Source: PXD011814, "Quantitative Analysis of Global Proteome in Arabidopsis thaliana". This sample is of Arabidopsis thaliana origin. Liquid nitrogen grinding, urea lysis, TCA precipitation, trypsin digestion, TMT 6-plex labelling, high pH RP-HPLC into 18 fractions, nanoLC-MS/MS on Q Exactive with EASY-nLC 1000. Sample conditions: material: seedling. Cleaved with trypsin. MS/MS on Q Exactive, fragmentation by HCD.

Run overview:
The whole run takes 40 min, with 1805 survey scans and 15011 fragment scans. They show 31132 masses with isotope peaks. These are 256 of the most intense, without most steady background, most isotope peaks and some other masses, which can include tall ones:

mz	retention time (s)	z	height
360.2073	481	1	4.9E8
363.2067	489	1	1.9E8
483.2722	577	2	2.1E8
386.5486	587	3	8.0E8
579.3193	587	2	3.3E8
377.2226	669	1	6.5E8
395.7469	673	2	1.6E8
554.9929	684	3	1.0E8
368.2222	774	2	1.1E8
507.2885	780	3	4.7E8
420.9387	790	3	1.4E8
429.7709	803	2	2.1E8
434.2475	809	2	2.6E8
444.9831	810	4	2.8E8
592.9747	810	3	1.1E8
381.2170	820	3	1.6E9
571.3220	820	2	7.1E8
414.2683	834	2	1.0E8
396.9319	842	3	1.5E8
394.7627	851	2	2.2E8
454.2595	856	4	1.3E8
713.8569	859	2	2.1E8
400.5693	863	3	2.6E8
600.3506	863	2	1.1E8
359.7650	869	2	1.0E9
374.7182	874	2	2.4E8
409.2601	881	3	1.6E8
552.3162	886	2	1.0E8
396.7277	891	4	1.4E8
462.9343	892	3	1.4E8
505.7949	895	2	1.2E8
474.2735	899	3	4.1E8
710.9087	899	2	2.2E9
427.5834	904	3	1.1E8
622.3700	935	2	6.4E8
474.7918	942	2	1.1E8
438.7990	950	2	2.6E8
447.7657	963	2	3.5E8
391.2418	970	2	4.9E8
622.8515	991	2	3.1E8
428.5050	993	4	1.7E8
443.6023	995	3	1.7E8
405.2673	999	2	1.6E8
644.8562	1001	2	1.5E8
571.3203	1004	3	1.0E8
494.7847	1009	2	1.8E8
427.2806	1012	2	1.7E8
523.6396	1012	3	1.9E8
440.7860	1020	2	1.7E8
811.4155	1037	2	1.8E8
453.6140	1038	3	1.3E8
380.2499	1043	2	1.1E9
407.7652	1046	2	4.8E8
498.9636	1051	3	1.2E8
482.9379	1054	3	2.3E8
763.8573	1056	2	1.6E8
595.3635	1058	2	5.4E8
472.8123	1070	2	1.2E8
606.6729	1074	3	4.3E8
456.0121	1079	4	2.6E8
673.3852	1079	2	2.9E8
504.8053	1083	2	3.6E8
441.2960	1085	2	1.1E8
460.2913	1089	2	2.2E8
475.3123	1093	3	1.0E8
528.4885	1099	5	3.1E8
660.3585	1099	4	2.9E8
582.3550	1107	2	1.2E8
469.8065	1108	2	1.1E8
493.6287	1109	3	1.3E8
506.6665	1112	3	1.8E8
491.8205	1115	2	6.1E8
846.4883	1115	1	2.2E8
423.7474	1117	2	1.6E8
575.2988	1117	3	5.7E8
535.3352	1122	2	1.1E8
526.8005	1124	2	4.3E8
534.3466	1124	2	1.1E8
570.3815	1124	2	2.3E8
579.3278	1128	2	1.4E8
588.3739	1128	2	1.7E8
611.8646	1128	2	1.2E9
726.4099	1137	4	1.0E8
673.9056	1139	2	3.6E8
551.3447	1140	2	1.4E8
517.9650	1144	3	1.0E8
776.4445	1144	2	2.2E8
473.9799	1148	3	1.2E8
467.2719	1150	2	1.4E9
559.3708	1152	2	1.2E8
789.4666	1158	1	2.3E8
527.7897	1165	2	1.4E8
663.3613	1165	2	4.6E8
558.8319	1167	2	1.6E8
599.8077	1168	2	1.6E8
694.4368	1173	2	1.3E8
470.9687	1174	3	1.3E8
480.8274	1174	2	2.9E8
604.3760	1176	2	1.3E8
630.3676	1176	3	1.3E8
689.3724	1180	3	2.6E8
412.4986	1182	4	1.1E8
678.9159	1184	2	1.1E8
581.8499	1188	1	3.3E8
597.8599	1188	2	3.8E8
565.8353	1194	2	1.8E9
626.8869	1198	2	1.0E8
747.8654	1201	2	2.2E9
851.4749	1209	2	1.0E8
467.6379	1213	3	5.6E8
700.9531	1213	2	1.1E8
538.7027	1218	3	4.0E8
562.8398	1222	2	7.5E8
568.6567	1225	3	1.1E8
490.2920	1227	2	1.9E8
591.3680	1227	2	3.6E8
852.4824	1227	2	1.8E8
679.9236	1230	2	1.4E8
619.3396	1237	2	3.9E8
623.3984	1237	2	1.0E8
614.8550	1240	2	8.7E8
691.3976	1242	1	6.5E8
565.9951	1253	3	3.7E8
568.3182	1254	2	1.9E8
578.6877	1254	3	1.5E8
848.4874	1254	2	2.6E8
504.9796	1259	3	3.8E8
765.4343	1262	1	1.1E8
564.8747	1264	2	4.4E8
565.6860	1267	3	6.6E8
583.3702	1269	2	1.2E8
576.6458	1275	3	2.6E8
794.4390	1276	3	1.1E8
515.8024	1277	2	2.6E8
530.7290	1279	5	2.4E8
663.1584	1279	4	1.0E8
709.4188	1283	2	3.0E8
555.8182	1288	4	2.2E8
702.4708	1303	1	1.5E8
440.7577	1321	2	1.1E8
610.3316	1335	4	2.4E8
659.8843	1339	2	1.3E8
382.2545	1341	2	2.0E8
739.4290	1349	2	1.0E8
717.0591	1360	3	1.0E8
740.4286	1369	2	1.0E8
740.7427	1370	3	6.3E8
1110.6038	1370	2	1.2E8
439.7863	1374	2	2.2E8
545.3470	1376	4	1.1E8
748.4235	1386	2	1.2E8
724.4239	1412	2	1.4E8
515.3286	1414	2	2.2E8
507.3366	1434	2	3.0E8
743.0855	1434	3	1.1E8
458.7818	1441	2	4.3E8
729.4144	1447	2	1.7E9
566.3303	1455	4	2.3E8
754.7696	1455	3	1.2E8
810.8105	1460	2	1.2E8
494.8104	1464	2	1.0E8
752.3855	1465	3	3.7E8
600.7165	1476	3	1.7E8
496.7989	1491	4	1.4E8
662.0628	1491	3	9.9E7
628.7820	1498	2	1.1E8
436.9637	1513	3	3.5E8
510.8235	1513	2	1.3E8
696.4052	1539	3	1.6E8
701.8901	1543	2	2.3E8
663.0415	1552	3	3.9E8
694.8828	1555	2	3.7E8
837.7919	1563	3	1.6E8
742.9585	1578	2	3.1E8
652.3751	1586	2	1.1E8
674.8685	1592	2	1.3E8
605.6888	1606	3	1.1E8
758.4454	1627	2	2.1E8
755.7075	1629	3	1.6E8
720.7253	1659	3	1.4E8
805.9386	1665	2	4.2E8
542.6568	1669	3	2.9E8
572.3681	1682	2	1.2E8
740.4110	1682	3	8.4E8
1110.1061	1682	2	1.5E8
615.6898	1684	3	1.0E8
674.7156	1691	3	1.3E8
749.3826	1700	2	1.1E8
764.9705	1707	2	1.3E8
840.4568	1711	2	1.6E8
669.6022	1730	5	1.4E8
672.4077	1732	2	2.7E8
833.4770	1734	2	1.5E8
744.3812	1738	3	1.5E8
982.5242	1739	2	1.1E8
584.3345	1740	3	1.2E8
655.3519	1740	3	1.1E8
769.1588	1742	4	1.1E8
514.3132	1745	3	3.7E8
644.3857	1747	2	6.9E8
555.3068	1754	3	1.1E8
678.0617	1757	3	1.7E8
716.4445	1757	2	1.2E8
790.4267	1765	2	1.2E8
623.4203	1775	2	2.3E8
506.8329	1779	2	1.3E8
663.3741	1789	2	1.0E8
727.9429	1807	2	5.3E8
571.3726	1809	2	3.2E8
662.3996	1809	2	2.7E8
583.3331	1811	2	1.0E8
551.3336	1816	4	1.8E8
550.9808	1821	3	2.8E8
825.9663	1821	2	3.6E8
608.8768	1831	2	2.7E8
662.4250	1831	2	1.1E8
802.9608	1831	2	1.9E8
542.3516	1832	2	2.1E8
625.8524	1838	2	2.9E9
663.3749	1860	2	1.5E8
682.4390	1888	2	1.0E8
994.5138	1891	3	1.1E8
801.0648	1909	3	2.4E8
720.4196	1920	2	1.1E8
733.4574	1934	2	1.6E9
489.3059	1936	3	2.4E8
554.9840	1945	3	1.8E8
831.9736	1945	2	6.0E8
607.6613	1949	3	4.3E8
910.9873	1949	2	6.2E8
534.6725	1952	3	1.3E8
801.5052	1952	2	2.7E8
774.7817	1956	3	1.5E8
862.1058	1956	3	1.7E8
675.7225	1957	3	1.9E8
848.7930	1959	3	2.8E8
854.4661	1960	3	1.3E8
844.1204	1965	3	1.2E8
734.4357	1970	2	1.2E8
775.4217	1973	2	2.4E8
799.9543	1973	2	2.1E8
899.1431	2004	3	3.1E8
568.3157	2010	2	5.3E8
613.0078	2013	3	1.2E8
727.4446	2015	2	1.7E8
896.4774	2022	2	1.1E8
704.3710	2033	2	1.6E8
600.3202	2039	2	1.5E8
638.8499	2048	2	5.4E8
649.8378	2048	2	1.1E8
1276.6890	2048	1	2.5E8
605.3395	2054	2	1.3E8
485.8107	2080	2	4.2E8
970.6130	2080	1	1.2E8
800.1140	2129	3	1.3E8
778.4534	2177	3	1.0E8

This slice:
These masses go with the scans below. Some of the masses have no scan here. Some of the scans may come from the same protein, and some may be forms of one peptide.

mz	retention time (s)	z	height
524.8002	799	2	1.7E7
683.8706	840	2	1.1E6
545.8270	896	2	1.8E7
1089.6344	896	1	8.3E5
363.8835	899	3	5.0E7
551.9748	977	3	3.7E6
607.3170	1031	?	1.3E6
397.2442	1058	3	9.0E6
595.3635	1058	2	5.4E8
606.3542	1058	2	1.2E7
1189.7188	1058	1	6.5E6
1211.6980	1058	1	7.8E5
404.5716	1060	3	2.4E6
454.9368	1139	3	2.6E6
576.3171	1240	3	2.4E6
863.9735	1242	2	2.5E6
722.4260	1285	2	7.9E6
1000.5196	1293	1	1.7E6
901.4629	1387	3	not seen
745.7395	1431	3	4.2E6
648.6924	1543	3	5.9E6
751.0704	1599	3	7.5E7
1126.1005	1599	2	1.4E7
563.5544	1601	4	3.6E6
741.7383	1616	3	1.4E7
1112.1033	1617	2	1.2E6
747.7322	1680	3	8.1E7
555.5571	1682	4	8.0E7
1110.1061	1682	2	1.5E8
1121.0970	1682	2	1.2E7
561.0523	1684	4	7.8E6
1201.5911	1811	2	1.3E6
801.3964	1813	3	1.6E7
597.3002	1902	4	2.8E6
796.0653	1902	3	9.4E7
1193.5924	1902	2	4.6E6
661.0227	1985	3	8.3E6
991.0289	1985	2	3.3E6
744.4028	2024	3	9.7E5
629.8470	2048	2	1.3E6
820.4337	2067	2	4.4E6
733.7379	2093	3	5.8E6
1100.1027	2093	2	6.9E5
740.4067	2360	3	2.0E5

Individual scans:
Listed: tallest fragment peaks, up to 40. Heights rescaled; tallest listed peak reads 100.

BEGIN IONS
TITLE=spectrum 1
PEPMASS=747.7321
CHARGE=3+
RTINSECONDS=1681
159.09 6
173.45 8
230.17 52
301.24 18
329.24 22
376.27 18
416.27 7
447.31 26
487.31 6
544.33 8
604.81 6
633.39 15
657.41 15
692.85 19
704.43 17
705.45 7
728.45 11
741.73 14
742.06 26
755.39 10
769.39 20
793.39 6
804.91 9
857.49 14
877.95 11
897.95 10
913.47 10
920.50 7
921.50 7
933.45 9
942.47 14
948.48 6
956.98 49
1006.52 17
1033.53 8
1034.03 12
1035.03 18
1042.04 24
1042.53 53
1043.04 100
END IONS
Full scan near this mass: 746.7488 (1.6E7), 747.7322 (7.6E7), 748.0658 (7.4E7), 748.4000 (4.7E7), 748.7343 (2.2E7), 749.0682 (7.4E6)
Top hit: (+229.16)-VSAGLAENQSLSEAWAK(+229.16) and a sodium ion in place of a proton (+21.982 Da), position not fixed by the fragments 0.90
Annotation: {"immonium W": 159.09, "cleaved tag": 230.17, "a1": 301.24, "b1": 329.24, "y1": 376.27, "b2": 416.27, "y2": 447.31, "b3": 487.31, "b4": 544.33, "y3": 633.39, "b5": 657.41, "y10 2+": 692.85, "y4": 704.43, "b6": 728.45, "parent-H2O 3+": 741.73, "parent-NH3 3+": 742.06, "b7": 857.49, "y14 2+": 877.95, "y15 2+": 913.47, "y16-NH3 2+": 948.48, "y16 2+": 956.98}

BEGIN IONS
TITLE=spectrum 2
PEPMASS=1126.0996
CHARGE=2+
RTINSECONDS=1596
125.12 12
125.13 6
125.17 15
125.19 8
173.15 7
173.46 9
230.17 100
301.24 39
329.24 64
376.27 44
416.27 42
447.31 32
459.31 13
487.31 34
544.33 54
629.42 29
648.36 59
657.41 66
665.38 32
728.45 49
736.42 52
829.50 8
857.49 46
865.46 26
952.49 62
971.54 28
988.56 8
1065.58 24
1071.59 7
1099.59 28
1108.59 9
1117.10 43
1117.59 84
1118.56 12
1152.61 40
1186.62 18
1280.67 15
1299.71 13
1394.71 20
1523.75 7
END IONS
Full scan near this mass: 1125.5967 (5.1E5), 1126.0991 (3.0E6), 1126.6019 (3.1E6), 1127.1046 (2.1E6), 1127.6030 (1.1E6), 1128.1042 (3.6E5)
Compared with scan 1, the neutral mass is about 10.01 Da heavier. Recurring here: that scan's b2, b3, b4, b5, b6, b7, y1 and y2.
Top hit: (+229.16)-VSAGLAENQSLSEAW(+31.99)AK(+229.16) 0.90
Annotation: {"cleaved tag": 230.17, "a1": 301.24, "b1": 329.24, "y1": 376.27, "b2": 416.27, "y2": 447.31, "a3": 459.31, "b3": 487.31, "b4": 544.33, "a5": 629.42, "y3-NH3": 648.36, "b5": 657.41, "y3": 665.38, "b6": 728.45, "y4": 736.42, "a7": 829.50, "b7": 857.49, "y5": 865.46, "y6": 952.49, "b8": 971.54, "y7": 1065.58, "b9": 1099.59, "parent-H2O 2+": 1117.10, "parent-NH3 2+": 1117.59, "y8": 1152.61, "b10": 1186.62, "y9": 1280.67, "b11": 1299.71, "y10": 1394.71, "y11": 1523.75}

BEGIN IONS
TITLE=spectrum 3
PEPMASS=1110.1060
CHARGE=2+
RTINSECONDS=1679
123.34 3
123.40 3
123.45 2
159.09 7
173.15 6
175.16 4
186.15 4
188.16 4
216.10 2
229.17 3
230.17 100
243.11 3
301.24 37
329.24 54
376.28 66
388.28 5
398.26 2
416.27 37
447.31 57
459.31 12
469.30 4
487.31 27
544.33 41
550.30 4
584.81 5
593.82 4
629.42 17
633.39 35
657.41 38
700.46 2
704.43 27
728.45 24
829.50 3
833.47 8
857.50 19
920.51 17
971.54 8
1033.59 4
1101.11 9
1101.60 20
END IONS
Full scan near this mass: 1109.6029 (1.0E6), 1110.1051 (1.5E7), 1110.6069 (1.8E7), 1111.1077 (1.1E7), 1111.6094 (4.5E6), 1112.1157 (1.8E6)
Relative to scan 1, this peptide measures about 21.98 Da lighter. Shared peaks include scan 1's b4, b5, b6, b7, y1, y2, y3 and y4.
Top hit: (+229.16)-VSAGLAENQSLSEAWAK(+229.16) 0.99
Annotation: {"immonium W": 159.09, "int QS": 216.10, "cleaved tag": 230.17, "int NQ": 243.11, "a1": 301.24, "b1": 329.24, "y1": 376.28, "a2": 388.28, "b2-H2O": 398.26, "b2": 416.27, "y2": 447.31, "a3": 459.31, "b3-H2O": 469.30, "b3": 487.31, "b4": 544.33, "a5": 629.42, "y3": 633.39, "b5": 657.41, "a6": 700.46, "y4": 704.43, "b6": 728.45, "a7": 829.50, "y5": 833.47, "b7": 857.50, "y6": 920.51, "b8": 971.54, "y7": 1033.59, "parent-NH3 2+": 1101.60}

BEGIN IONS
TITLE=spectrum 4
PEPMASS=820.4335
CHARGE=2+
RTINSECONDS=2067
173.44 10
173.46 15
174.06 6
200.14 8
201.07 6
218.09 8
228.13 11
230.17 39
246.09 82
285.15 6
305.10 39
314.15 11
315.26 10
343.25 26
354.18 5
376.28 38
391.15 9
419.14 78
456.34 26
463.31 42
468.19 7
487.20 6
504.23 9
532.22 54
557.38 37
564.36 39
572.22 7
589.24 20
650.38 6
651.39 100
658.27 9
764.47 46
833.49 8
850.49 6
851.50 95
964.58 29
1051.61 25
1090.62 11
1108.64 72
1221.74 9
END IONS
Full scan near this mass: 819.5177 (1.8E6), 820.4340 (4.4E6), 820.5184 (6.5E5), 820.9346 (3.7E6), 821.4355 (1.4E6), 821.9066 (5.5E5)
Top hit: (+42.01)-MMNLGSLSLSTSK(+229.16) 0.99
Annotation: {"b1": 174.06, "int NL-CO": 200.14, "int MN-CO": 218.09, "int NL": 228.13, "cleaved tag": 230.17, "int MN": 246.09, "int NLG": 285.15, "b2": 305.10, "y1": 376.28, "a3": 391.15, "b3": 419.14, "y2": 463.31, "a4": 504.23, "b4": 532.22, "y3": 564.36, "b5-NH3": 572.22, "b5": 589.24, "y4": 651.39, "b6-H2O": 658.27, "y5": 764.47, "y6-H2O": 833.49, "y6": 851.50, "y7": 964.58, "y8": 1051.61, "y9-H2O": 1090.62, "y9": 1108.64, "y10": 1221.74}

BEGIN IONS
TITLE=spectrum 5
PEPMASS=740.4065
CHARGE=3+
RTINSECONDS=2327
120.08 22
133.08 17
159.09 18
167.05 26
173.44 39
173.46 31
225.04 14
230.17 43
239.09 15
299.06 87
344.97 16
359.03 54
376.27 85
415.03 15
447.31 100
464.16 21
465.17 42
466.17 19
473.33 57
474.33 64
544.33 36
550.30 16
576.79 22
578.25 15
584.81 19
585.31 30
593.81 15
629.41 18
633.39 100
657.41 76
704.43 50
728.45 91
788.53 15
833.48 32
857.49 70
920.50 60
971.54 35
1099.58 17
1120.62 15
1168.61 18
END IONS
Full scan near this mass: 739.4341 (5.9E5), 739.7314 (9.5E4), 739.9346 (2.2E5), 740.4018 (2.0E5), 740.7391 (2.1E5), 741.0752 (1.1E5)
Same neutral mass as scan 3, in a different charge state, but 11 min later. Shared peaks include that scan's b7, b8, y1, y2, y3, y4, y5 and y6.
Top hit: (+229.16)-VSAGLAENQSLSEAWAK(+229.16) 0.99
Annotation: {"immonium W": 159.09, "cleaved tag": 230.17, "y1": 376.27, "y2": 447.31, "b4": 544.33, "y3": 633.39, "b5": 657.41, "y4": 704.43, "b6": 728.45, "y5": 833.48, "b7": 857.49, "y6": 920.50, "b8": 971.54, "b9": 1099.58, "y8": 1120.62, "b10-H2O": 1168.61}

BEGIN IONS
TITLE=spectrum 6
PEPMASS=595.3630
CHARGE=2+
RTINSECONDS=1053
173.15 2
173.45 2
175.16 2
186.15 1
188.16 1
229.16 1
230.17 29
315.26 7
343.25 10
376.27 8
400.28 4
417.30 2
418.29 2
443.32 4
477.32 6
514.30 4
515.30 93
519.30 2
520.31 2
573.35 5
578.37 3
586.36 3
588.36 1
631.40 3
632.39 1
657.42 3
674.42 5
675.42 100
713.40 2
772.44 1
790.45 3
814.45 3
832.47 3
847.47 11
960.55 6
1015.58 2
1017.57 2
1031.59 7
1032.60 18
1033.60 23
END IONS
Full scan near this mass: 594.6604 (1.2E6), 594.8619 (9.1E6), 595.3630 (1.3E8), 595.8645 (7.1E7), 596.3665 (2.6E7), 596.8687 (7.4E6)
Top hit: (+229.16)-LGDPTTK(+229.16) 0.99
Annotation: {"cleaved tag": 230.17, "a1": 315.26, "b1": 343.25, "y1": 376.27, "b2": 400.28, "y2": 477.32, "b3": 515.30, "y3": 578.37, "parent-H2O 2+": 586.36, "y4-H2O": 657.42, "y4": 675.42, "b5": 713.40, "y5-H2O": 772.44, "y5": 790.45, "b6": 814.45, "y6": 847.47}

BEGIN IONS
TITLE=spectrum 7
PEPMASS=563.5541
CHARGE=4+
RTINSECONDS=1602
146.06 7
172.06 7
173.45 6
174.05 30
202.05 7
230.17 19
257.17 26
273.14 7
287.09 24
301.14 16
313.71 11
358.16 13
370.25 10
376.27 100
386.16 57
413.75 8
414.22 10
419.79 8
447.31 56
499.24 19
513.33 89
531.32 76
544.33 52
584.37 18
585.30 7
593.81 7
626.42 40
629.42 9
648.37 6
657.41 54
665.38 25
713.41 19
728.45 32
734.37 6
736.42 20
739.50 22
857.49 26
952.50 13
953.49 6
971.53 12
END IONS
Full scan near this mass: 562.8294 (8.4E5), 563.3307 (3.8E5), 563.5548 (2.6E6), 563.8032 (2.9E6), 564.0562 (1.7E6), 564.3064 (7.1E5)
The same neutral mass as scan 2, in a different charge state and at about the same time. The peaks in common include scan 2's b6, b7, b8, y1, y2, y3, y4 and y6.
Top hit: (+229.16)-VSAGLAENQSLSEAW(+31.99)AK(+229.16) 0.90
Annotation: {"cleaved tag": 230.17, "y1": 376.27, "y2": 447.31, "b4": 544.33, "a5": 629.42, "b5": 657.41, "y3": 665.38, "b6": 728.45, "y4": 736.42, "b7": 857.49, "y6": 952.50, "b8": 971.53}

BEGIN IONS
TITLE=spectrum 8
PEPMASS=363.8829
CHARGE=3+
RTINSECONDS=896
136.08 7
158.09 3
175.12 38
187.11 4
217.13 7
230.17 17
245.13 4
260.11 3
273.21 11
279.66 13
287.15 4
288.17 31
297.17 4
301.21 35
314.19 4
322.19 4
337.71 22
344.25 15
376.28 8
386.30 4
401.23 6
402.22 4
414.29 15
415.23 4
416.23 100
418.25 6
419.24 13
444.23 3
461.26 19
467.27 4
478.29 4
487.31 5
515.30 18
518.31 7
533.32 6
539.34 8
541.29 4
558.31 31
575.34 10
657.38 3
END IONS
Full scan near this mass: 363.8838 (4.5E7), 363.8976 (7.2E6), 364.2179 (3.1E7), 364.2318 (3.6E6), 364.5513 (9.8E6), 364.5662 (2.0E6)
Top hit: (+229.16)-ADVPFRR 0.99
Annotation: {"y1-NH3": 158.09, "y1": 175.12, "int PF-CO": 217.13, "cleaved tag": 230.17, "int PF": 245.13, "a1": 273.21, "y4-NH3 2+": 279.66, "y4 2+": 288.17, "b1": 301.21, "y2-NH3": 314.19, "y5 2+": 337.71, "int PFR": 401.23, "b2": 416.23, "y3-NH3": 461.26, "y3": 478.29, "a3": 487.31, "b3": 515.30, "y4-NH3": 558.31, "y4": 575.34, "y5-NH3": 657.38}

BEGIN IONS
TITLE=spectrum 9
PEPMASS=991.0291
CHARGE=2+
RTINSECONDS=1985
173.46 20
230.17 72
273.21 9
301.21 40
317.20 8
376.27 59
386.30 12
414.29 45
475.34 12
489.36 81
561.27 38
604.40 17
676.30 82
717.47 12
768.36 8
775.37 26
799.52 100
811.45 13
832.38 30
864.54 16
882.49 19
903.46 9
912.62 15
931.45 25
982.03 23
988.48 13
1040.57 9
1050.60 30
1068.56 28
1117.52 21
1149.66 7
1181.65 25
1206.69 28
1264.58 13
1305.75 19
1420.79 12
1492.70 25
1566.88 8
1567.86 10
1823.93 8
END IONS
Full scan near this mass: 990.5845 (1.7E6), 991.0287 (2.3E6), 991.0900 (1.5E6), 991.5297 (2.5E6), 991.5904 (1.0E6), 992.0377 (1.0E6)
Top hit: (+229.16)-SEDDVGVGEFLDLK(+229.16) 0.99
Annotation: {"cleaved tag": 230.17, "b1": 317.20, "y1": 376.27, "y2": 489.36, "b3": 561.27, "y3": 604.40, "b4": 676.30, "y4": 717.47, "b5": 775.37, "b6": 832.38, "y5": 864.54, "a7": 903.46, "b7": 931.45, "parent-H2O 2+": 982.03, "b8": 988.48, "y7": 1050.60, "b9": 1117.52, "y8": 1149.66, "y9": 1206.69, "b10": 1264.58, "y10": 1305.75, "y11": 1420.79, "b12": 1492.70}

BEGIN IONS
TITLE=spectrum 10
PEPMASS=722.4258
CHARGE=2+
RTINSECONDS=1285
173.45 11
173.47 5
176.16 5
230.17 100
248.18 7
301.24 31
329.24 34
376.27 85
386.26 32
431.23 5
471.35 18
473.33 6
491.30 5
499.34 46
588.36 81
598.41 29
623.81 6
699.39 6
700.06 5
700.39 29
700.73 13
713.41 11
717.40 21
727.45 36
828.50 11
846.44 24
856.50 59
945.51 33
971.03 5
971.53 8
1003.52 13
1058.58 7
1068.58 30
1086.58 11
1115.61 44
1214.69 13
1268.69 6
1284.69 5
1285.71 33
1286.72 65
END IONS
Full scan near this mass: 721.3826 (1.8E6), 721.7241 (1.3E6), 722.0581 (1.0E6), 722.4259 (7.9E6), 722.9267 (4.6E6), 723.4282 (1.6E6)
Top hit: (+229.16)-VGIVEEPDK(+229.16) 0.99
Annotation: {"cleaved tag": 230.17, "a1": 301.24, "b1": 329.24, "y1": 376.27, "b2": 386.26, "a3": 471.35, "y2": 491.30, "b3": 499.34, "y3": 588.36, "b4": 598.41, "y4-H2O": 699.39, "parent-H2O 2+": 713.41, "y4": 717.40, "b5": 727.45, "y5": 846.44, "b6": 856.50, "y6": 945.51, "b8": 1068.58, "y8": 1115.61}

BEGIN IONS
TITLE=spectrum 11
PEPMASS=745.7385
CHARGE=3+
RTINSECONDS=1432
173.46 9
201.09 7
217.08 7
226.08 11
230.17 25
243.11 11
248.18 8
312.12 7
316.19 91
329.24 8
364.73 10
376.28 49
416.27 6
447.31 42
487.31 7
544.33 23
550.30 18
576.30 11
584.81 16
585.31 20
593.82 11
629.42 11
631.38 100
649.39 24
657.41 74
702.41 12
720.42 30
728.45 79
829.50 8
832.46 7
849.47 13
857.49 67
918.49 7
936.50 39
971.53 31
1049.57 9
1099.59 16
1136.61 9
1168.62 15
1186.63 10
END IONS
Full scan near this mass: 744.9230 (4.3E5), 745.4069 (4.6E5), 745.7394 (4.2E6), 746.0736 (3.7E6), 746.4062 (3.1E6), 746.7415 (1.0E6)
Top hit: (+229.16)-VSAGLAENQSLSEAWSK(+229.16) 0.99
Annotation: {"int AE": 201.09, "int SE": 217.08, "cleaved tag": 230.17, "int NQ": 243.11, "y3-H2O 2+": 316.19, "b1": 329.24, "y1": 376.28, "b2": 416.27, "b3": 487.31, "b4": 544.33, "a5": 629.42, "y3-H2O": 631.38, "y3": 649.39, "b5": 657.41, "y4-H2O": 702.41, "y4": 720.42, "b6": 728.45, "a7": 829.50, "y5": 849.47, "b7": 857.49, "y6-H2O": 918.49, "y6": 936.50, "b8": 971.53, "b9": 1099.59, "y8": 1136.61, "b10-H2O": 1168.62, "b10": 1186.63}

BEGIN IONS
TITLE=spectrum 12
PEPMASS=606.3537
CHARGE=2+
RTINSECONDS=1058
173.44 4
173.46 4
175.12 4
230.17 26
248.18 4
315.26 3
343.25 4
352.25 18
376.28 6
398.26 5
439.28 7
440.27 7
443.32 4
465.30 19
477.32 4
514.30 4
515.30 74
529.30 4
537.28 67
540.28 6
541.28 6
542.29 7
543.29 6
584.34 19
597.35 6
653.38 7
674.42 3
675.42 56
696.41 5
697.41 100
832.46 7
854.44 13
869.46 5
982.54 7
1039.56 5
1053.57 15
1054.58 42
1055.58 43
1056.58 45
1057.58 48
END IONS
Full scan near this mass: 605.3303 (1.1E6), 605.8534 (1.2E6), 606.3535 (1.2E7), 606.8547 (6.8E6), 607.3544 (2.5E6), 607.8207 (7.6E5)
Relative to scan 6, this peptide measures about 21.98 Da heavier. Shared peaks include that scan's b1, y1, y2 and y4. Moved by the same mass: that scan's b3 to 537.28, y6 to 869.46.
Top hit: (+229.16)-LGDPTTK(+229.16) with a sodium ion in place of a proton (+21.982 Da) (unlocalised) 0.90
Annotation: {"cleaved tag": 230.17, "a1": 315.26, "b1": 343.25, "y1": 376.28, "y2": 477.32, "b3": 537.28, "parent-H2O 2+": 597.35, "y4": 675.42, "y6": 869.46}

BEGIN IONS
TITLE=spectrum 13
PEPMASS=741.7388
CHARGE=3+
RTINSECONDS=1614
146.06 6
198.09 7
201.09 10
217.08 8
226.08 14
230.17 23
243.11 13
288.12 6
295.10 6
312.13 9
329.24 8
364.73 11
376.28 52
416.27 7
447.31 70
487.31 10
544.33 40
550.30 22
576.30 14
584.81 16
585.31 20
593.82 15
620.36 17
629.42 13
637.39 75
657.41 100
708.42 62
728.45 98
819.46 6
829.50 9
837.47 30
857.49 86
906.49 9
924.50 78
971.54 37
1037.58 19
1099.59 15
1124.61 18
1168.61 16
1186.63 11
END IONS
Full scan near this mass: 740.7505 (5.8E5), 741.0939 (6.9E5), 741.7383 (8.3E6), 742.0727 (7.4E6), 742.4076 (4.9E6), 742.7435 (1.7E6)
Against scan 5, this peptide measures about 4.00 Da heavier. Shared peaks include scan 5's b4, b5, b6, b7, b8, b9, y1 and y2. Shifted by that mass: scan 5's y3 to 637.39, y4 to 708.42, y5 to 837.47, y6 to 924.50, y8 to 1124.61.
Top hit: (+229.16)-VSAGLAENQSLSEAW(+3.99)AK(+229.16) 0.90
Annotation: {"int AE": 201.09, "int SE": 217.08, "cleaved tag": 230.17, "int NQ": 243.11, "int SEA": 288.12, "y1": 376.28, "b2": 416.27, "y2": 447.31, "b3": 487.31, "b4": 544.33, "y3-NH3": 620.36, "a5": 629.42, "y3": 637.39, "b5": 657.41, "y4": 708.42, "b6": 728.45, "y5-H2O": 819.46, "a7": 829.50, "y5": 837.47, "b7": 857.49, "y6-H2O": 906.49, "y6": 924.50, "b8": 971.54, "y7": 1037.58, "b9": 1099.59, "y8": 1124.61, "b10-H2O": 1168.61, "b10": 1186.63}

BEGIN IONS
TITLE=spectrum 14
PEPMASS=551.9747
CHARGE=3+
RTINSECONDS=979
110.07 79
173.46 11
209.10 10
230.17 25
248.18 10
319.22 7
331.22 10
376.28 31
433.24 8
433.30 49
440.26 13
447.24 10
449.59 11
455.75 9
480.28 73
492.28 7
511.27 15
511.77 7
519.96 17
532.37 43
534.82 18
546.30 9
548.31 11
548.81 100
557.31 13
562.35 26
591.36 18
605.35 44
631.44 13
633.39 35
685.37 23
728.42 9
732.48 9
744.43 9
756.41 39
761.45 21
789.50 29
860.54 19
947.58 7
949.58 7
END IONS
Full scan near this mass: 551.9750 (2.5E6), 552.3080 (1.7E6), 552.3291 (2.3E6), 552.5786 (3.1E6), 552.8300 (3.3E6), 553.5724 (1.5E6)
Top hit: (+229.16)-TPEQAHQAWK(+229.16) 0.99
Annotation: {"immonium H": 110.07, "cleaved tag": 230.17, "b1": 331.22, "y1": 376.28, "b6 2+": 447.24, "b7 2+": 511.27, "parent-NH3 3+": 546.30, "b3": 557.31, "y2": 562.35, "y3": 633.39, "b4": 685.37, "a5": 728.42, "y4-NH3": 744.43, "b5": 756.41, "y4": 761.45}

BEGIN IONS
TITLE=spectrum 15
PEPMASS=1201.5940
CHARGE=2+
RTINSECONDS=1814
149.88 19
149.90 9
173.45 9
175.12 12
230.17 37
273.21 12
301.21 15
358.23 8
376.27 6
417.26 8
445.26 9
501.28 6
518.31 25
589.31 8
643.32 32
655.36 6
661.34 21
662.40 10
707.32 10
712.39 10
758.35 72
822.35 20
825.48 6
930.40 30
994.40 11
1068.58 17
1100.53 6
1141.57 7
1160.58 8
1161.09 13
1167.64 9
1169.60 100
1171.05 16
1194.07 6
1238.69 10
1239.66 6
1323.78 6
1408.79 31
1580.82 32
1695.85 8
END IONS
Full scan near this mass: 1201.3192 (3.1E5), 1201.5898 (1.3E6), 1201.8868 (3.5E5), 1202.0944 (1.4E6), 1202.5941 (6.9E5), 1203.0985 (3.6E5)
Top hit: (+229.16)-AGSM(+15.99)DN(+0.98)GDGIAVGWLGHPVFR 0.99
Annotation: {"y1": 175.12, "cleaved tag": 230.17, "a1": 273.21, "b1": 301.21, "b2": 358.23, "a3": 417.26, "b3": 445.26, "y4-NH3": 501.28, "y4": 518.31, "b5-CH4SO": 643.32, "y5": 655.36, "b5": 707.32, "y6": 712.39, "b6-CH4SO": 758.35, "b6": 822.35, "y7": 825.48, "b8-CH4SO": 930.40, "b8": 994.40, "y9": 1068.58, "y10": 1167.64, "parent-CH4SO 2+": 1169.60, "y11": 1238.69, "y13": 1408.79, "y15": 1580.82, "y16": 1695.85}

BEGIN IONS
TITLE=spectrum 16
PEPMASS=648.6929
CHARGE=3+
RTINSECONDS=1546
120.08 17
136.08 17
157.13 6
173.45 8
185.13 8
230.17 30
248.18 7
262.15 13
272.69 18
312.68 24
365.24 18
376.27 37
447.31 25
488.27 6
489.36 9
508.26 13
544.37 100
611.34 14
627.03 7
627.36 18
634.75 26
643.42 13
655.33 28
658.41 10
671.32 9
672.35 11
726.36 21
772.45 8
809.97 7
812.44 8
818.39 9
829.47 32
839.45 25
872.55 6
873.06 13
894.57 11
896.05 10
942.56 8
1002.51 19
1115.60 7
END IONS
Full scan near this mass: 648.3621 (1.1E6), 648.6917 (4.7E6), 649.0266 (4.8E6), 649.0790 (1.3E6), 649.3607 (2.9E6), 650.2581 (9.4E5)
Top hit: (+229.16)-LAFYDYIGNNPAK(+229.16) 0.99
Annotation: {"immonium F": 120.08, "immonium Y": 136.08, "cleaved tag": 230.17, "y3 2+": 272.69, "y1": 376.27, "y2": 447.31, "y3": 544.37, "y4": 658.41, "y5": 772.45, "y6-NH3": 812.44, "y6": 829.47, "b5": 839.45, "y7": 942.56, "b6": 1002.51, "b7": 1115.60}

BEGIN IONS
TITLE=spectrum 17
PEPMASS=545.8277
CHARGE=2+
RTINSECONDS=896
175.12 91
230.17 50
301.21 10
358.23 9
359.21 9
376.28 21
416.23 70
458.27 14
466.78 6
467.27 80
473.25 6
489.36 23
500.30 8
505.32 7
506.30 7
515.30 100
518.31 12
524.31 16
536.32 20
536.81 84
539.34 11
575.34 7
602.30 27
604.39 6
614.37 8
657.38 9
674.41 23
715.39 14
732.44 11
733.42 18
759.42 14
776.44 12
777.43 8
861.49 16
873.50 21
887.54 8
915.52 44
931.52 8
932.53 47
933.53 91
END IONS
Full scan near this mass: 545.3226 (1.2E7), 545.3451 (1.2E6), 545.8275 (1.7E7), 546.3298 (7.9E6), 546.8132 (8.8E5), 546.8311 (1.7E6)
Top hit: (+229.16)-ADVPFRR as its M+1 isotope 0.90
Annotation: {"y1": 175.12, "cleaved tag": 230.17, "b1": 301.21, "b2": 416.23, "b6 2+": 458.27, "int VPFR": 500.30, "b3": 515.30, "parent-H2O 2+": 536.32, "parent-NH3 2+": 536.81, "y4": 575.34, "y5-NH3": 657.38, "y5": 674.41, "b5": 759.42, "b6": 915.52}

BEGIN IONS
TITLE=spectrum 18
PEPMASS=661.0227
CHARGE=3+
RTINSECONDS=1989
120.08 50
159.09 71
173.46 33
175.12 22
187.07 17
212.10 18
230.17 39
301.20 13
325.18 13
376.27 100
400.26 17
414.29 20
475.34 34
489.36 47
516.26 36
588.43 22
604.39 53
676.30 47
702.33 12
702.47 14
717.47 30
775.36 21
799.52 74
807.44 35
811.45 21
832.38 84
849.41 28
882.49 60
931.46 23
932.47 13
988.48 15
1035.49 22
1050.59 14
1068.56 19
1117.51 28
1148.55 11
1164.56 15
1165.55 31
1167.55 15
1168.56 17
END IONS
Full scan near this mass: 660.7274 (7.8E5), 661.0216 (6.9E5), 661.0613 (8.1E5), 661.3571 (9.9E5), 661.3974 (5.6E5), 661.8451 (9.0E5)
The same neutral mass as scan 9, at another charge and at about the same time. Shared peaks include scan 9's b7, b8, b9, y1, y2, y3, y4 and y7.
Top hit: (+229.16)-SEDDVGVGEFLDLK(+229.16) 0.99
Annotation: {"immonium F": 120.08, "int GE": 187.07, "cleaved tag": 230.17, "y1": 376.27, "y2": 489.36, "y3": 604.39, "b4": 676.30, "y4": 717.47, "b5": 775.36, "b6": 832.38, "b7": 931.46, "b8": 988.48, "y7": 1050.59, "b9": 1117.51}
Probable second peptide in the scan: (+229.16)-ALPNGEAWIPNLVK(+229.16), charge 3, m/z 660.73; its peaks: b2 414.29, y2 475.34, y3 588.43, y4 702.47, y5 799.52, b6 811.45, b7 882.49

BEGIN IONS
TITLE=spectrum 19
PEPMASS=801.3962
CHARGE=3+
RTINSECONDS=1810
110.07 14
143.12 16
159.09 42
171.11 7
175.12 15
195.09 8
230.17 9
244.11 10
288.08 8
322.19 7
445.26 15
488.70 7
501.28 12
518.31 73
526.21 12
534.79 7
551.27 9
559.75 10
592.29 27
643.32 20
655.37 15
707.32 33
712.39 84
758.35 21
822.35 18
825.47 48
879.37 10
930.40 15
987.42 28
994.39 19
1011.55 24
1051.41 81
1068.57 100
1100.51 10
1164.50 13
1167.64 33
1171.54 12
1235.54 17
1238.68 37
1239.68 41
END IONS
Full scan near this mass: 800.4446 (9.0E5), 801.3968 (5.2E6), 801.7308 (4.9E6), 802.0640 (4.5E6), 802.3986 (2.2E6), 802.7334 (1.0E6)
The same neutral mass as scan 15, in a different charge state and at about the same time. The peaks in common include scan 15's y1, y4, y5, y6, y7, y9, y10 and y11.
Top hit: (+229.16)-AGSM(+15.99)DN(+0.98)GDGIAVGWLGHPVFR 0.99
Annotation: {"immonium H": 110.07, "int GI-CO": 143.12, "immonium W": 159.09, "int GI": 171.11, "y1": 175.12, "int GH": 195.09, "cleaved tag": 230.17, "int GW": 244.11, "int DN(+0.98)G": 288.08, "y2": 322.19, "b3": 445.26, "y4-NH3": 501.28, "y4": 518.31, "y9 2+": 534.79, "b4": 592.29, "b5-CH4SO": 643.32, "y5": 655.37, "b5": 707.32, "y6": 712.39, "b6-CH4SO": 758.35, "b6": 822.35, "y7": 825.47, "b7": 879.37, "b8-CH4SO": 930.40, "b9-CH4SO": 987.42, "b8": 994.39, "y8": 1011.55, "b9": 1051.41, "y9": 1068.57, "b10-CH4SO": 1100.51, "b10": 1164.50, "y10": 1167.64, "b11-CH4SO": 1171.54, "b11": 1235.54, "y11": 1238.68, "y11 13C": 1239.68}

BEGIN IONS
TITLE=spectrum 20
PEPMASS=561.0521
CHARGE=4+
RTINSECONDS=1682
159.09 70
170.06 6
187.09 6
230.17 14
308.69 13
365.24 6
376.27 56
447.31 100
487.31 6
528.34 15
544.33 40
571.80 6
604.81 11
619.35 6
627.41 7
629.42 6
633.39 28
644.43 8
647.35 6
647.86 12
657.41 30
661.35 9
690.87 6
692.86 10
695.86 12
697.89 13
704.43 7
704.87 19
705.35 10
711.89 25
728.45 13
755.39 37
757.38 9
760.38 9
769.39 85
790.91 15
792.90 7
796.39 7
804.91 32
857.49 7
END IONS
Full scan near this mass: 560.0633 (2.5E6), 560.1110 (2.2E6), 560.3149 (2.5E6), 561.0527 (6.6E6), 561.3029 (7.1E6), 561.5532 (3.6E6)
The same neutral mass as scan 1, in a different charge state and at about the same time. Recurring here: scan 1's b5, b6, b7, y1, y2, y3, y4 and y10 2+.
Top hit: (+229.16)-VSAGLAENQSLSEAWAK(+229.16) with a sodium ion in place of a proton (+21.982 Da); the site is not settled 0.90
Annotation: {"immonium W": 159.09, "cleaved tag": 230.17, "y3-NH3 2+": 308.69, "y1": 376.27, "y2": 447.31, "b3": 487.31, "b4": 544.33, "y8 2+": 571.80, "a5": 629.42, "y3": 633.39, "b5": 657.41, "y10 2+": 692.86, "y4": 704.43, "b6": 728.45, "y11 2+": 757.38, "y12 2+": 792.90, "b7": 857.49}

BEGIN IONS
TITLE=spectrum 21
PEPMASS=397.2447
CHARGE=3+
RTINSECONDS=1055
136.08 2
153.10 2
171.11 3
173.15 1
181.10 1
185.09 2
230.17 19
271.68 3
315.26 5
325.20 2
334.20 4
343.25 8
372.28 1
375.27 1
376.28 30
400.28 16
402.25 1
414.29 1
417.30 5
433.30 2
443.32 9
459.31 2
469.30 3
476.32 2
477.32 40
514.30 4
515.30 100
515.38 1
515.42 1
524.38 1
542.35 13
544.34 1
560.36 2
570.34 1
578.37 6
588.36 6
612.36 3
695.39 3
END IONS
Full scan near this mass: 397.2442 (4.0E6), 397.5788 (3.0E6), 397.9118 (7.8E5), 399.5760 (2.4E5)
Same neutral mass as scan 6, in a different charge state and at about the same time. Recurring here: scan 6's b1, b2, b3, y1, y2 and y3.
Top hit: (+229.16)-LGDPTTK(+229.16) 0.99
Annotation: {"cleaved tag": 230.17, "a1": 315.26, "b1": 343.25, "a2": 372.28, "y1": 376.28, "b2": 400.28, "y2-H2O": 459.31, "y2": 477.32, "b3": 515.30, "y3-H2O": 560.36, "y3": 578.37, "b4": 612.36, "b5-H2O": 695.39}

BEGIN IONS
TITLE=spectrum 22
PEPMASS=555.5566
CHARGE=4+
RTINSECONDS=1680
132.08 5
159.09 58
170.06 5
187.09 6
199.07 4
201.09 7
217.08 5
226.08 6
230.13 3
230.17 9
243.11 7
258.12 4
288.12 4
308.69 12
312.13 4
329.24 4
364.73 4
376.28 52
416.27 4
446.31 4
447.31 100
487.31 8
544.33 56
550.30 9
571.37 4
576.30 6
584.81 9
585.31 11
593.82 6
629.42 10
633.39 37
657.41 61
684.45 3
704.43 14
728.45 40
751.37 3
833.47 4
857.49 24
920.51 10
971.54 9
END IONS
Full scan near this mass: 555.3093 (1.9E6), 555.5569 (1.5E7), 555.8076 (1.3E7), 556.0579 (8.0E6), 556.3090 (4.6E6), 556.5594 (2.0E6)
Same neutral mass as scan 3, at another charge and at about the same time. Shared peaks include scan 3's b7, b8, y1, y2, y3, y4, y5 and y6.
Top hit: (+229.16)-VSAGLAENQSLSEAWAK(+229.16) 0.99
Annotation: {"immonium W": 159.09, "int SE-H2O": 199.07, "int AE": 201.09, "int SE": 217.08, "int AW-CO": 230.13, "cleaved tag": 230.17, "int NQ": 243.11, "int AW": 258.12, "int SEA": 288.12, "y3-NH3 2+": 308.69, "y1": 376.28, "b2": 416.27, "y2": 447.31, "b3": 487.31, "b4": 544.33, "a5": 629.42, "y3": 633.39, "b5": 657.41, "y4": 704.43, "b6": 728.45, "y5": 833.47, "b7": 857.49, "y6": 920.51, "b8": 971.54}

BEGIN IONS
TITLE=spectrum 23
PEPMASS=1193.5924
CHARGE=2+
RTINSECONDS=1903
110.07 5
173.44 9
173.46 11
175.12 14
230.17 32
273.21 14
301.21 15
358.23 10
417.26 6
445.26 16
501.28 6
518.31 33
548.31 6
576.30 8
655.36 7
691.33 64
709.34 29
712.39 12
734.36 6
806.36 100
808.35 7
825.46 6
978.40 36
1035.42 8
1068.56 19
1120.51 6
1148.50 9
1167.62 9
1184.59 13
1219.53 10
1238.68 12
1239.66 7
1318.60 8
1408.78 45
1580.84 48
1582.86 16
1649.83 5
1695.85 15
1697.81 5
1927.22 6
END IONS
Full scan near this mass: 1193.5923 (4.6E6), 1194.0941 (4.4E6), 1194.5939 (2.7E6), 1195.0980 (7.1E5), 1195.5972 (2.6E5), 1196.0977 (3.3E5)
Relative to scan 19, the neutral mass is about 16.00 Da lighter. Shared peaks include scan 19's y1, y4, y5, y6, y7, y9, y10 and y11. Shifted by that mass: that scan's b4 to 576.30, b5 to 691.33, b6 to 806.36, b8 to 978.40, b9 to 1035.42.
Top hit: (+229.16)-AGSMDN(+0.98)GDGIAVGWLGHPVFR 0.99
Annotation: {"immonium H": 110.07, "y1": 175.12, "cleaved tag": 230.17, "a1": 273.21, "b1": 301.21, "b2": 358.23, "a3": 417.26, "b3": 445.26, "y4-NH3": 501.28, "y4": 518.31, "a4": 548.31, "b4": 576.30, "y5": 655.36, "b5": 691.33, "y6": 712.39, "b6": 806.36, "y7": 825.46, "b8": 978.40, "b9": 1035.42, "y9": 1068.56, "a10": 1120.51, "b10": 1148.50, "y10": 1167.62, "parent-H2O 2+": 1184.59, "b11": 1219.53, "y11": 1238.68, "b12": 1318.60, "y13": 1408.78, "y15": 1580.84, "y16": 1695.85}

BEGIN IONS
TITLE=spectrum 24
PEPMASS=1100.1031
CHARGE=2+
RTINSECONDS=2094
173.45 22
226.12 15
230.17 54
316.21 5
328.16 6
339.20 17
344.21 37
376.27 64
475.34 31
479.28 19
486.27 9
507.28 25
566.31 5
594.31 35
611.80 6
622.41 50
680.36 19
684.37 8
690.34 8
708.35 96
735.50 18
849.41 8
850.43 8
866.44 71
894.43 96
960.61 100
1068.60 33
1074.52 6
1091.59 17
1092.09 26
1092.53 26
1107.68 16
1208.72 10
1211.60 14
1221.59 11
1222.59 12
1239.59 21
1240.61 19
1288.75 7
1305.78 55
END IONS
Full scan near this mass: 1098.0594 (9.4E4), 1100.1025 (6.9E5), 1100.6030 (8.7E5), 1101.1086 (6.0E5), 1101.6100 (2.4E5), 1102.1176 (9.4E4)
Top hit: (+229.16)-NYSNWPTFPQIFVK(+229.16) 0.99
Annotation: {"int PQ": 226.12, "cleaved tag": 230.17, "a1": 316.21, "int PQI": 339.20, "b1": 344.21, "y1": 376.27, "y2": 475.34, "a2": 479.28, "int FPQI": 486.27, "b2": 507.28, "a3": 566.31, "b3": 594.31, "y3": 622.41, "a4": 680.36, "int PTFPQI": 684.37, "b4-H2O": 690.34, "b4": 708.35, "y4": 735.50, "a5": 866.44, "b5": 894.43, "y6": 960.61, "b7-H2O": 1074.52, "parent-NH3 2+": 1091.59, "parent-NH3 2+ 13C": 1092.09, "b7": 1092.53, "y7": 1107.68, "y8": 1208.72, "a8": 1211.60, "b8-H2O": 1221.59, "b8-H2O 13C": 1222.59, "b8": 1239.59, "y9-NH3": 1288.75, "y9": 1305.78}

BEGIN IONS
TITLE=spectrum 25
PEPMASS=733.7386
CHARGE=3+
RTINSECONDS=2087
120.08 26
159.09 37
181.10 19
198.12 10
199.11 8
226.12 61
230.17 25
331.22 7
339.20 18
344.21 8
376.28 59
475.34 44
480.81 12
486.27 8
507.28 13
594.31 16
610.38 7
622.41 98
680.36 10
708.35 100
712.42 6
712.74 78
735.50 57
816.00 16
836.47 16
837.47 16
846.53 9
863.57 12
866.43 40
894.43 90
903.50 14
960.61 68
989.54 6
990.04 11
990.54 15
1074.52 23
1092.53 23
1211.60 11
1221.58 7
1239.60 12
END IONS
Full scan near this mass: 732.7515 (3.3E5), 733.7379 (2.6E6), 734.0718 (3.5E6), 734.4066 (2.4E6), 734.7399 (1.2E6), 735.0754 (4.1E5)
Same neutral mass as scan 24, in a different charge state and at about the same time. The peaks in common include that scan's b5, b7, b8, y1, y2, y3, y4 and y6.
Top hit: (+229.16)-NYSNWPTFPQIFVK(+229.16) 0.99
Annotation: {"immonium F": 120.08, "immonium W": 159.09, "int PT-H2O": 181.10, "int PQ-CO": 198.12, "int PT": 199.11, "int PQ": 226.12, "cleaved tag": 230.17, "int PQI": 339.20, "b1": 344.21, "y1": 376.28, "y2": 475.34, "y6 2+": 480.81, "int FPQI": 486.27, "b2": 507.28, "b3": 594.31, "y3": 622.41, "a4": 680.36, "b4": 708.35, "y4": 735.50, "y5-NH3": 846.53, "a5": 866.43, "b5": 894.43, "y6": 960.61, "b7-H2O": 1074.52, "b7": 1092.53, "a8": 1211.60, "b8-H2O": 1221.58, "b8": 1239.60}

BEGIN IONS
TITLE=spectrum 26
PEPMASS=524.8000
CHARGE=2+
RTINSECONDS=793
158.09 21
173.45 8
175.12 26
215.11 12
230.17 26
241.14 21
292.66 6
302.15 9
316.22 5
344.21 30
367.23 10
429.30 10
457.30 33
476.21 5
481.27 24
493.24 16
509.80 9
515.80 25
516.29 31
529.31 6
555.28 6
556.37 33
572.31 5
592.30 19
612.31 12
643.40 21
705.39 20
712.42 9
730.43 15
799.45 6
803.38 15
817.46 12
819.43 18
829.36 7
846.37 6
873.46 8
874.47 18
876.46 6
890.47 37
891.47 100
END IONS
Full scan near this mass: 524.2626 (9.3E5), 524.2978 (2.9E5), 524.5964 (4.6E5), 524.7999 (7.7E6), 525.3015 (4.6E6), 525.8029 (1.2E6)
Top hit: (+229.16)-NLVSSSGR 0.99
Annotation: {"y1-NH3": 158.09, "y1": 175.12, "y2-NH3": 215.11, "cleaved tag": 230.17, "y3-NH3": 302.15, "a1": 316.22, "b1": 344.21, "a2": 429.30, "b2": 457.30, "y5-NH3": 476.21, "y5": 493.24, "parent-H2O 2+": 515.80, "parent-NH3 2+": 516.29, "b3": 556.37, "y6": 592.30, "b4": 643.40, "y7": 705.39, "b5-H2O": 712.42, "b5": 730.43, "b6-H2O": 799.45, "b6": 817.46}

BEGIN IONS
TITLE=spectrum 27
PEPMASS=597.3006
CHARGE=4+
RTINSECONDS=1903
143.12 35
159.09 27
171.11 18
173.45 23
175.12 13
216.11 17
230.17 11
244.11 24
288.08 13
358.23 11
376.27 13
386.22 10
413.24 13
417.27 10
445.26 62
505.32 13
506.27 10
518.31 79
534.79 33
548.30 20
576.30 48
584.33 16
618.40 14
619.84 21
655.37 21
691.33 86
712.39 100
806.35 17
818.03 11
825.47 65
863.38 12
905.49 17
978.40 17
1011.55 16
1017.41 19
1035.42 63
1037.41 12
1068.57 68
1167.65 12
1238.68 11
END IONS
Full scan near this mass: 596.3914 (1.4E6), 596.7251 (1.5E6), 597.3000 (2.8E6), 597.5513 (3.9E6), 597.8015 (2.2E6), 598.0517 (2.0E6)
Same neutral mass as scan 23, at another charge and at about the same time. Shared peaks include that scan's y1, y4, y5, y6, y7, y9, y10 and y11.
Top hit: (+229.16)-AGSMDN(+0.98)GDGIAVGWLGHPVFR 0.98
Annotation: {"int GI-CO": 143.12, "immonium W": 159.09, "int GI": 171.11, "y1": 175.12, "int GW-CO": 216.11, "cleaved tag": 230.17, "int GW": 244.11, "int DN(+0.98)G": 288.08, "b2": 358.23, "y7 2+": 413.24, "a3": 417.27, "b3": 445.26, "y4": 518.31, "y9 2+": 534.79, "a4": 548.30, "b4": 576.30, "y10 2+": 584.33, "y11 2+": 619.84, "y5": 655.37, "b5": 691.33, "y6": 712.39, "b6": 806.35, "y7": 825.47, "b7": 863.38, "b8": 978.40, "y8": 1011.55, "b9-H2O": 1017.41, "b9": 1035.42, "y9": 1068.57, "y10": 1167.65, "y11": 1238.68}

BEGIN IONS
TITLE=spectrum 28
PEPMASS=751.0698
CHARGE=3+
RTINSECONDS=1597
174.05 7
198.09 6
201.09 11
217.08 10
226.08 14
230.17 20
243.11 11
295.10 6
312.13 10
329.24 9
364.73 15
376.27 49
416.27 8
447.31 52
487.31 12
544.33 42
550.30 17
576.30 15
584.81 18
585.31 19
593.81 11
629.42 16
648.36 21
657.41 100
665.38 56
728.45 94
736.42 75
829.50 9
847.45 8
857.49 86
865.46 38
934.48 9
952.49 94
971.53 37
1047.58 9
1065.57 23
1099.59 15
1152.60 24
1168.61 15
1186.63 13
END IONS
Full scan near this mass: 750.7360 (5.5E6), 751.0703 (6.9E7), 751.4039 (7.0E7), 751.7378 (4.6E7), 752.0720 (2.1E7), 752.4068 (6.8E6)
The same neutral mass as scan 7, in a different charge state and at about the same time. Shared peaks include that scan's b6, b7, b8, y1, y2, y3, y4 and y6.
Top hit: (+229.16)-VSAGLAENQSLSEAW(+31.99)AK(+229.16) 0.90
Annotation: {"int AE": 201.09, "int SE": 217.08, "cleaved tag": 230.17, "int NQ": 243.11, "y1": 376.27, "b2": 416.27, "y2": 447.31, "b3": 487.31, "b4": 544.33, "a5": 629.42, "y3-NH3": 648.36, "b5": 657.41, "y3": 665.38, "b6": 728.45, "y4": 736.42, "a7": 829.50, "y5-H2O": 847.45, "b7": 857.49, "y5": 865.46, "y6-H2O": 934.48, "y6": 952.49, "b8": 971.53, "y7": 1065.57, "b9": 1099.59, "y8": 1152.60, "b10-H2O": 1168.61, "b10": 1186.63}

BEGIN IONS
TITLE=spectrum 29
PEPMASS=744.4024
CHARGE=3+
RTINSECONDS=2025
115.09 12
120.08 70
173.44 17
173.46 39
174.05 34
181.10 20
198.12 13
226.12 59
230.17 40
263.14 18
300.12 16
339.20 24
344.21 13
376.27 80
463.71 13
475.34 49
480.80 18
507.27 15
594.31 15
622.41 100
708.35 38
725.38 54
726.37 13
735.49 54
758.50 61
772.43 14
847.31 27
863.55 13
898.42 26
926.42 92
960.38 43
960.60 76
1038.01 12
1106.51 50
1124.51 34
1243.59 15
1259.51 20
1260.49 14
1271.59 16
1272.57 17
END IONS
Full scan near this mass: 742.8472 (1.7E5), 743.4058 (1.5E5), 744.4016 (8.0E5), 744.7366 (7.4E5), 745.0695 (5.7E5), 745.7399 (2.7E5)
Compared with scan 25, this peptide measures about 31.99 Da heavier. The peaks in common include scan 25's b3, b4, y1, y2, y3, y4, y6 and y6 2+. Moved by the same mass: scan 25's b5 to 926.42, b7 to 1124.51, b8 to 1271.59.
Top hit: (+229.16)-NYSNW(+31.99)PTFPQIFVK(+229.16) 0.90
Annotation: {"immonium F": 120.08, "int PQ-CO": 198.12, "int PQ": 226.12, "cleaved tag": 230.17, "int PQI": 339.20, "b1": 344.21, "y1": 376.27, "y2": 475.34, "y6 2+": 480.80, "b2": 507.27, "b3": 594.31, "y3": 622.41, "b4": 708.35, "y4": 735.49, "y5": 863.55, "a5": 898.42, "b5": 926.42, "y6": 960.60, "b7-H2O": 1106.51, "b7": 1124.51, "a8": 1243.59, "b8": 1271.59}

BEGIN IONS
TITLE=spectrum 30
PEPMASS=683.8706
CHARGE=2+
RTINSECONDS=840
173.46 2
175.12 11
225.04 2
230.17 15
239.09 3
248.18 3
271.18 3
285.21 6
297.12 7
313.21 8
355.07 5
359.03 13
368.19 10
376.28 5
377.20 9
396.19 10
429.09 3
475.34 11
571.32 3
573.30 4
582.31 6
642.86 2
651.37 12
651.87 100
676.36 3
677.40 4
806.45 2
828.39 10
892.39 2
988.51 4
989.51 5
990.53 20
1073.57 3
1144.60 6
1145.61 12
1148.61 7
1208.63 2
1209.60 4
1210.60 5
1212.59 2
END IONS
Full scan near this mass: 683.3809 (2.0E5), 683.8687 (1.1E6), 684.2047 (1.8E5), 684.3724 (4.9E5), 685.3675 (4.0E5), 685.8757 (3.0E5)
Top hit: (+229.16)-M(+15.99)PSESDVK(+229.16) 0.99
Annotation: {"cleaved tag": 230.17, "y1": 376.28, "b1": 377.20, "y2": 475.34, "parent-CH4SO 2+": 651.87, "y4": 677.40, "y5": 806.45, "b6-CH4SO": 828.39, "b6": 892.39, "y7": 990.53}

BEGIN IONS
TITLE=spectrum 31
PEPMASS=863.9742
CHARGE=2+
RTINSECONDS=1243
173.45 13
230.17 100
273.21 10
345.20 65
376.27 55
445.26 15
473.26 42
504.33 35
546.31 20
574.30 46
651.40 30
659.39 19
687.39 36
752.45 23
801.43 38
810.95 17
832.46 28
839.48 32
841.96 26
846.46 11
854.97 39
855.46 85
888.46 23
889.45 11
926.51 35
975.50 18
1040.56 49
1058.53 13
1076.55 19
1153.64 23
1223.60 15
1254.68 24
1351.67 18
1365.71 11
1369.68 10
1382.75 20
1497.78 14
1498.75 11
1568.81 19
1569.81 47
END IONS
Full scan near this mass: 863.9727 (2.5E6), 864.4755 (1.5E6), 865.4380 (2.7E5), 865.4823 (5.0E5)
Top hit: (+229.16)-DQTLNSSTFQK(+229.16) 0.99
Annotation: {"cleaved tag": 230.17, "b1": 345.20, "y1": 376.27, "a2": 445.26, "b2": 473.26, "y2": 504.33, "a3": 546.31, "b3": 574.30, "y3": 651.40, "a4": 659.39, "b4": 687.39, "y4": 752.45, "b5": 801.43, "y5": 839.48, "parent-H2O 2+": 854.97, "parent-NH3 2+": 855.46, "b6": 888.46, "y6": 926.51, "b7": 975.50, "y7": 1040.56, "b8-H2O": 1058.53, "b8": 1076.55, "y8": 1153.64, "b9": 1223.60, "y9": 1254.68, "b10": 1351.67, "y10-NH3": 1365.71, "y10": 1382.75}

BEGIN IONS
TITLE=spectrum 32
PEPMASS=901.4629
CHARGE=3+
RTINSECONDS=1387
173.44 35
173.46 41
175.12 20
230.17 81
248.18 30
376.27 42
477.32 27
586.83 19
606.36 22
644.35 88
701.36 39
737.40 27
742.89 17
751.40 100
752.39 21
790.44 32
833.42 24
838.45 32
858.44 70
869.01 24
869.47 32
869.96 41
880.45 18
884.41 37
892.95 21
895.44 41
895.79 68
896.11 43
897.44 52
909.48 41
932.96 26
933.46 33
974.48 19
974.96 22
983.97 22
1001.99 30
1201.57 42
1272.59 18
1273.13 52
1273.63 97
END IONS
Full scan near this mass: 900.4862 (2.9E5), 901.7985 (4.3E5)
Top hit: (+229.16)-N(+0.98)QLDK(+229.16)NDVDYEATMETK(+229.16) 0.80; else (+229.16)-NQ(+0.98)LDK(+229.16)NDVDYEATMETK(+229.16) 0.10; else (+229.16)-NQLDK(+229.16)N(+0.98)DVDYEATMETK(+229.16) 0.05
Positional isomers that this scan does not fully resolve.
Annotation under the best match: {"y1": 376.27, "y2": 477.32, "b6 2+": 586.83, "y3": 606.36, "b7 2+": 644.35, "b4": 701.36, "y4": 737.40, "y5": 838.45, "parent-H2O 3+": 895.44, "b11 2+": 897.44, "y6": 909.48, "b12 2+": 932.96, "b12 2+ 13C": 933.46, "b13-H2O 2+": 974.48, "b13-NH3 2+": 974.96, "y8": 1201.57}

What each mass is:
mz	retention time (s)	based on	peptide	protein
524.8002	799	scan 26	(+229.16)-NLVSSSGR	DPE2
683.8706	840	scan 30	(+229.16)-M(+15.99)PSESDVK(+229.16)	DPE2
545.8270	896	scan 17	(+229.16)-ADVPFRR as its M+1 isotope	psbB
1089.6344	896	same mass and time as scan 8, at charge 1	(+229.16)-ADVPFRR	psbB
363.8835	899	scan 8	(+229.16)-ADVPFRR	psbB
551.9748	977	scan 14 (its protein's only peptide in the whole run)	(+229.16)-TPEQAHQAWK(+229.16)	TH1 (rests on one peptide)
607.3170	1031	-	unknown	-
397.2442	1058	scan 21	(+229.16)-LGDPTTK(+229.16)	psbB (or a close relative)
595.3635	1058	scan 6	(+229.16)-LGDPTTK(+229.16)	psbB (or a close relative)
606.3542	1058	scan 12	(+229.16)-LGDPTTK(+229.16) plus a sodium ion in place of a proton (+21.982 Da), site not determined	psbB (or a close relative)
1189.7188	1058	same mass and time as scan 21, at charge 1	(+229.16)-LGDPTTK(+229.16)	psbB (or a close relative)
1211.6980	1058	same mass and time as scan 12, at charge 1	(+229.16)-LGDPTTK(+229.16) and a sodium ion in place of a proton (+21.982 Da), position not fixed by the fragments	psbB (or a close relative)
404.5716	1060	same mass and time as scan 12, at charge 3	(+229.16)-LGDPTTK(+229.16) with a sodium ion in place of a proton (+21.982 Da) (unlocalised)	psbB (or a close relative)
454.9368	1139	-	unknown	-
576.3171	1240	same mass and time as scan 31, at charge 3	(+229.16)-DQTLNSSTFQK(+229.16)	DPE2
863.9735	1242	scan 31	(+229.16)-DQTLNSSTFQK(+229.16)	DPE2
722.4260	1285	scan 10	(+229.16)-VGIVEEPDK(+229.16)	GRXS16
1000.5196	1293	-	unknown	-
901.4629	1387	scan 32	(+229.16)-N(+0.98)QLDK(+229.16)NDVDYEATMETK(+229.16) (site uncertain)	DPE2
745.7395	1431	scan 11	(+229.16)-VSAGLAENQSLSEAWSK(+229.16)	a variant or close relative of psbB
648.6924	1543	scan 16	(+229.16)-LAFYDYIGNNPAK(+229.16)	psbB
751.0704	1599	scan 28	(+229.16)-VSAGLAENQSLSEAW(+31.99)AK(+229.16)	psbB
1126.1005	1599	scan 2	(+229.16)-VSAGLAENQSLSEAW(+31.99)AK(+229.16)	psbB
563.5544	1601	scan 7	(+229.16)-VSAGLAENQSLSEAW(+31.99)AK(+229.16)	psbB
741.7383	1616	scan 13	(+229.16)-VSAGLAENQSLSEAW(+3.99)AK(+229.16)	psbB
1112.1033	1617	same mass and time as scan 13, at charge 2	(+229.16)-VSAGLAENQSLSEAW(+3.99)AK(+229.16)	psbB
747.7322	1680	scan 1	(+229.16)-VSAGLAENQSLSEAWAK(+229.16), carrying a sodium ion in place of a proton (+21.982 Da) at an undetermined site	psbB
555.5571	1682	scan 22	(+229.16)-VSAGLAENQSLSEAWAK(+229.16)	psbB
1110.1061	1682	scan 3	(+229.16)-VSAGLAENQSLSEAWAK(+229.16)	psbB
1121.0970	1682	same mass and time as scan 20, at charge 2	(+229.16)-VSAGLAENQSLSEAWAK(+229.16), carrying a sodium ion in place of a proton (+21.982 Da) at an undetermined site	psbB
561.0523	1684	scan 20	(+229.16)-VSAGLAENQSLSEAWAK(+229.16) and a sodium ion in place of a proton (+21.982 Da), position not fixed by the fragments	psbB
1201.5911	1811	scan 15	(+229.16)-AGSM(+15.99)DN(+0.98)GDGIAVGWLGHPVFR	psbB
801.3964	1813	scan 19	(+229.16)-AGSM(+15.99)DN(+0.98)GDGIAVGWLGHPVFR	psbB
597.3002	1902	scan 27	(+229.16)-AGSMDN(+0.98)GDGIAVGWLGHPVFR	psbB
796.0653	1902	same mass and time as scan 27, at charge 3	(+229.16)-AGSMDN(+0.98)GDGIAVGWLGHPVFR	psbB
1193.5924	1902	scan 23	(+229.16)-AGSMDN(+0.98)GDGIAVGWLGHPVFR	psbB
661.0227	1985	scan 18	(+229.16)-SEDDVGVGEFLDLK(+229.16)	DPE2
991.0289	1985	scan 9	(+229.16)-SEDDVGVGEFLDLK(+229.16)	DPE2
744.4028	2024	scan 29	(+229.16)-NYSNW(+31.99)PTFPQIFVK(+229.16)	GRXS16
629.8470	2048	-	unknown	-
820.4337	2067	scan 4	(+42.01)-MMNLGSLSLSTSK(+229.16)	DPE2
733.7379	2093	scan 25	(+229.16)-NYSNWPTFPQIFVK(+229.16)	GRXS16
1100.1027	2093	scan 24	(+229.16)-NYSNWPTFPQIFVK(+229.16)	GRXS16
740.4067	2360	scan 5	(+229.16)-VSAGLAENQSLSEAWAK(+229.16)	psbB

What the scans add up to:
- Scans 1, 2, 3, 5, 6, 7, 8, 11, 12, 13, 15, 16, 17, 19, 20, 21, 22, 23, 27 and 28: 6 peptides of Photosystem II CP47 reaction center protein (psbB, P56777) or of its close relatives.
- Scans 4, 9, 18, 26, 30, 31 and 32: 6 peptides of 4-alpha-glucanotransferase DPE2 (DPE2, Q8RXD9). These scans cover residues 1-13, 282-295, 364-380, 393-403, 784-791 and 920-927 of its 955 residues.
- Scans 10, 24, 25 and 29: 2 peptides of Bifunctional monothiol glutaredoxin-S16, chloroplastic (GRXS16, Q8H7F6). These scans cover residues 128-136 and 256-269 of its 293 residues.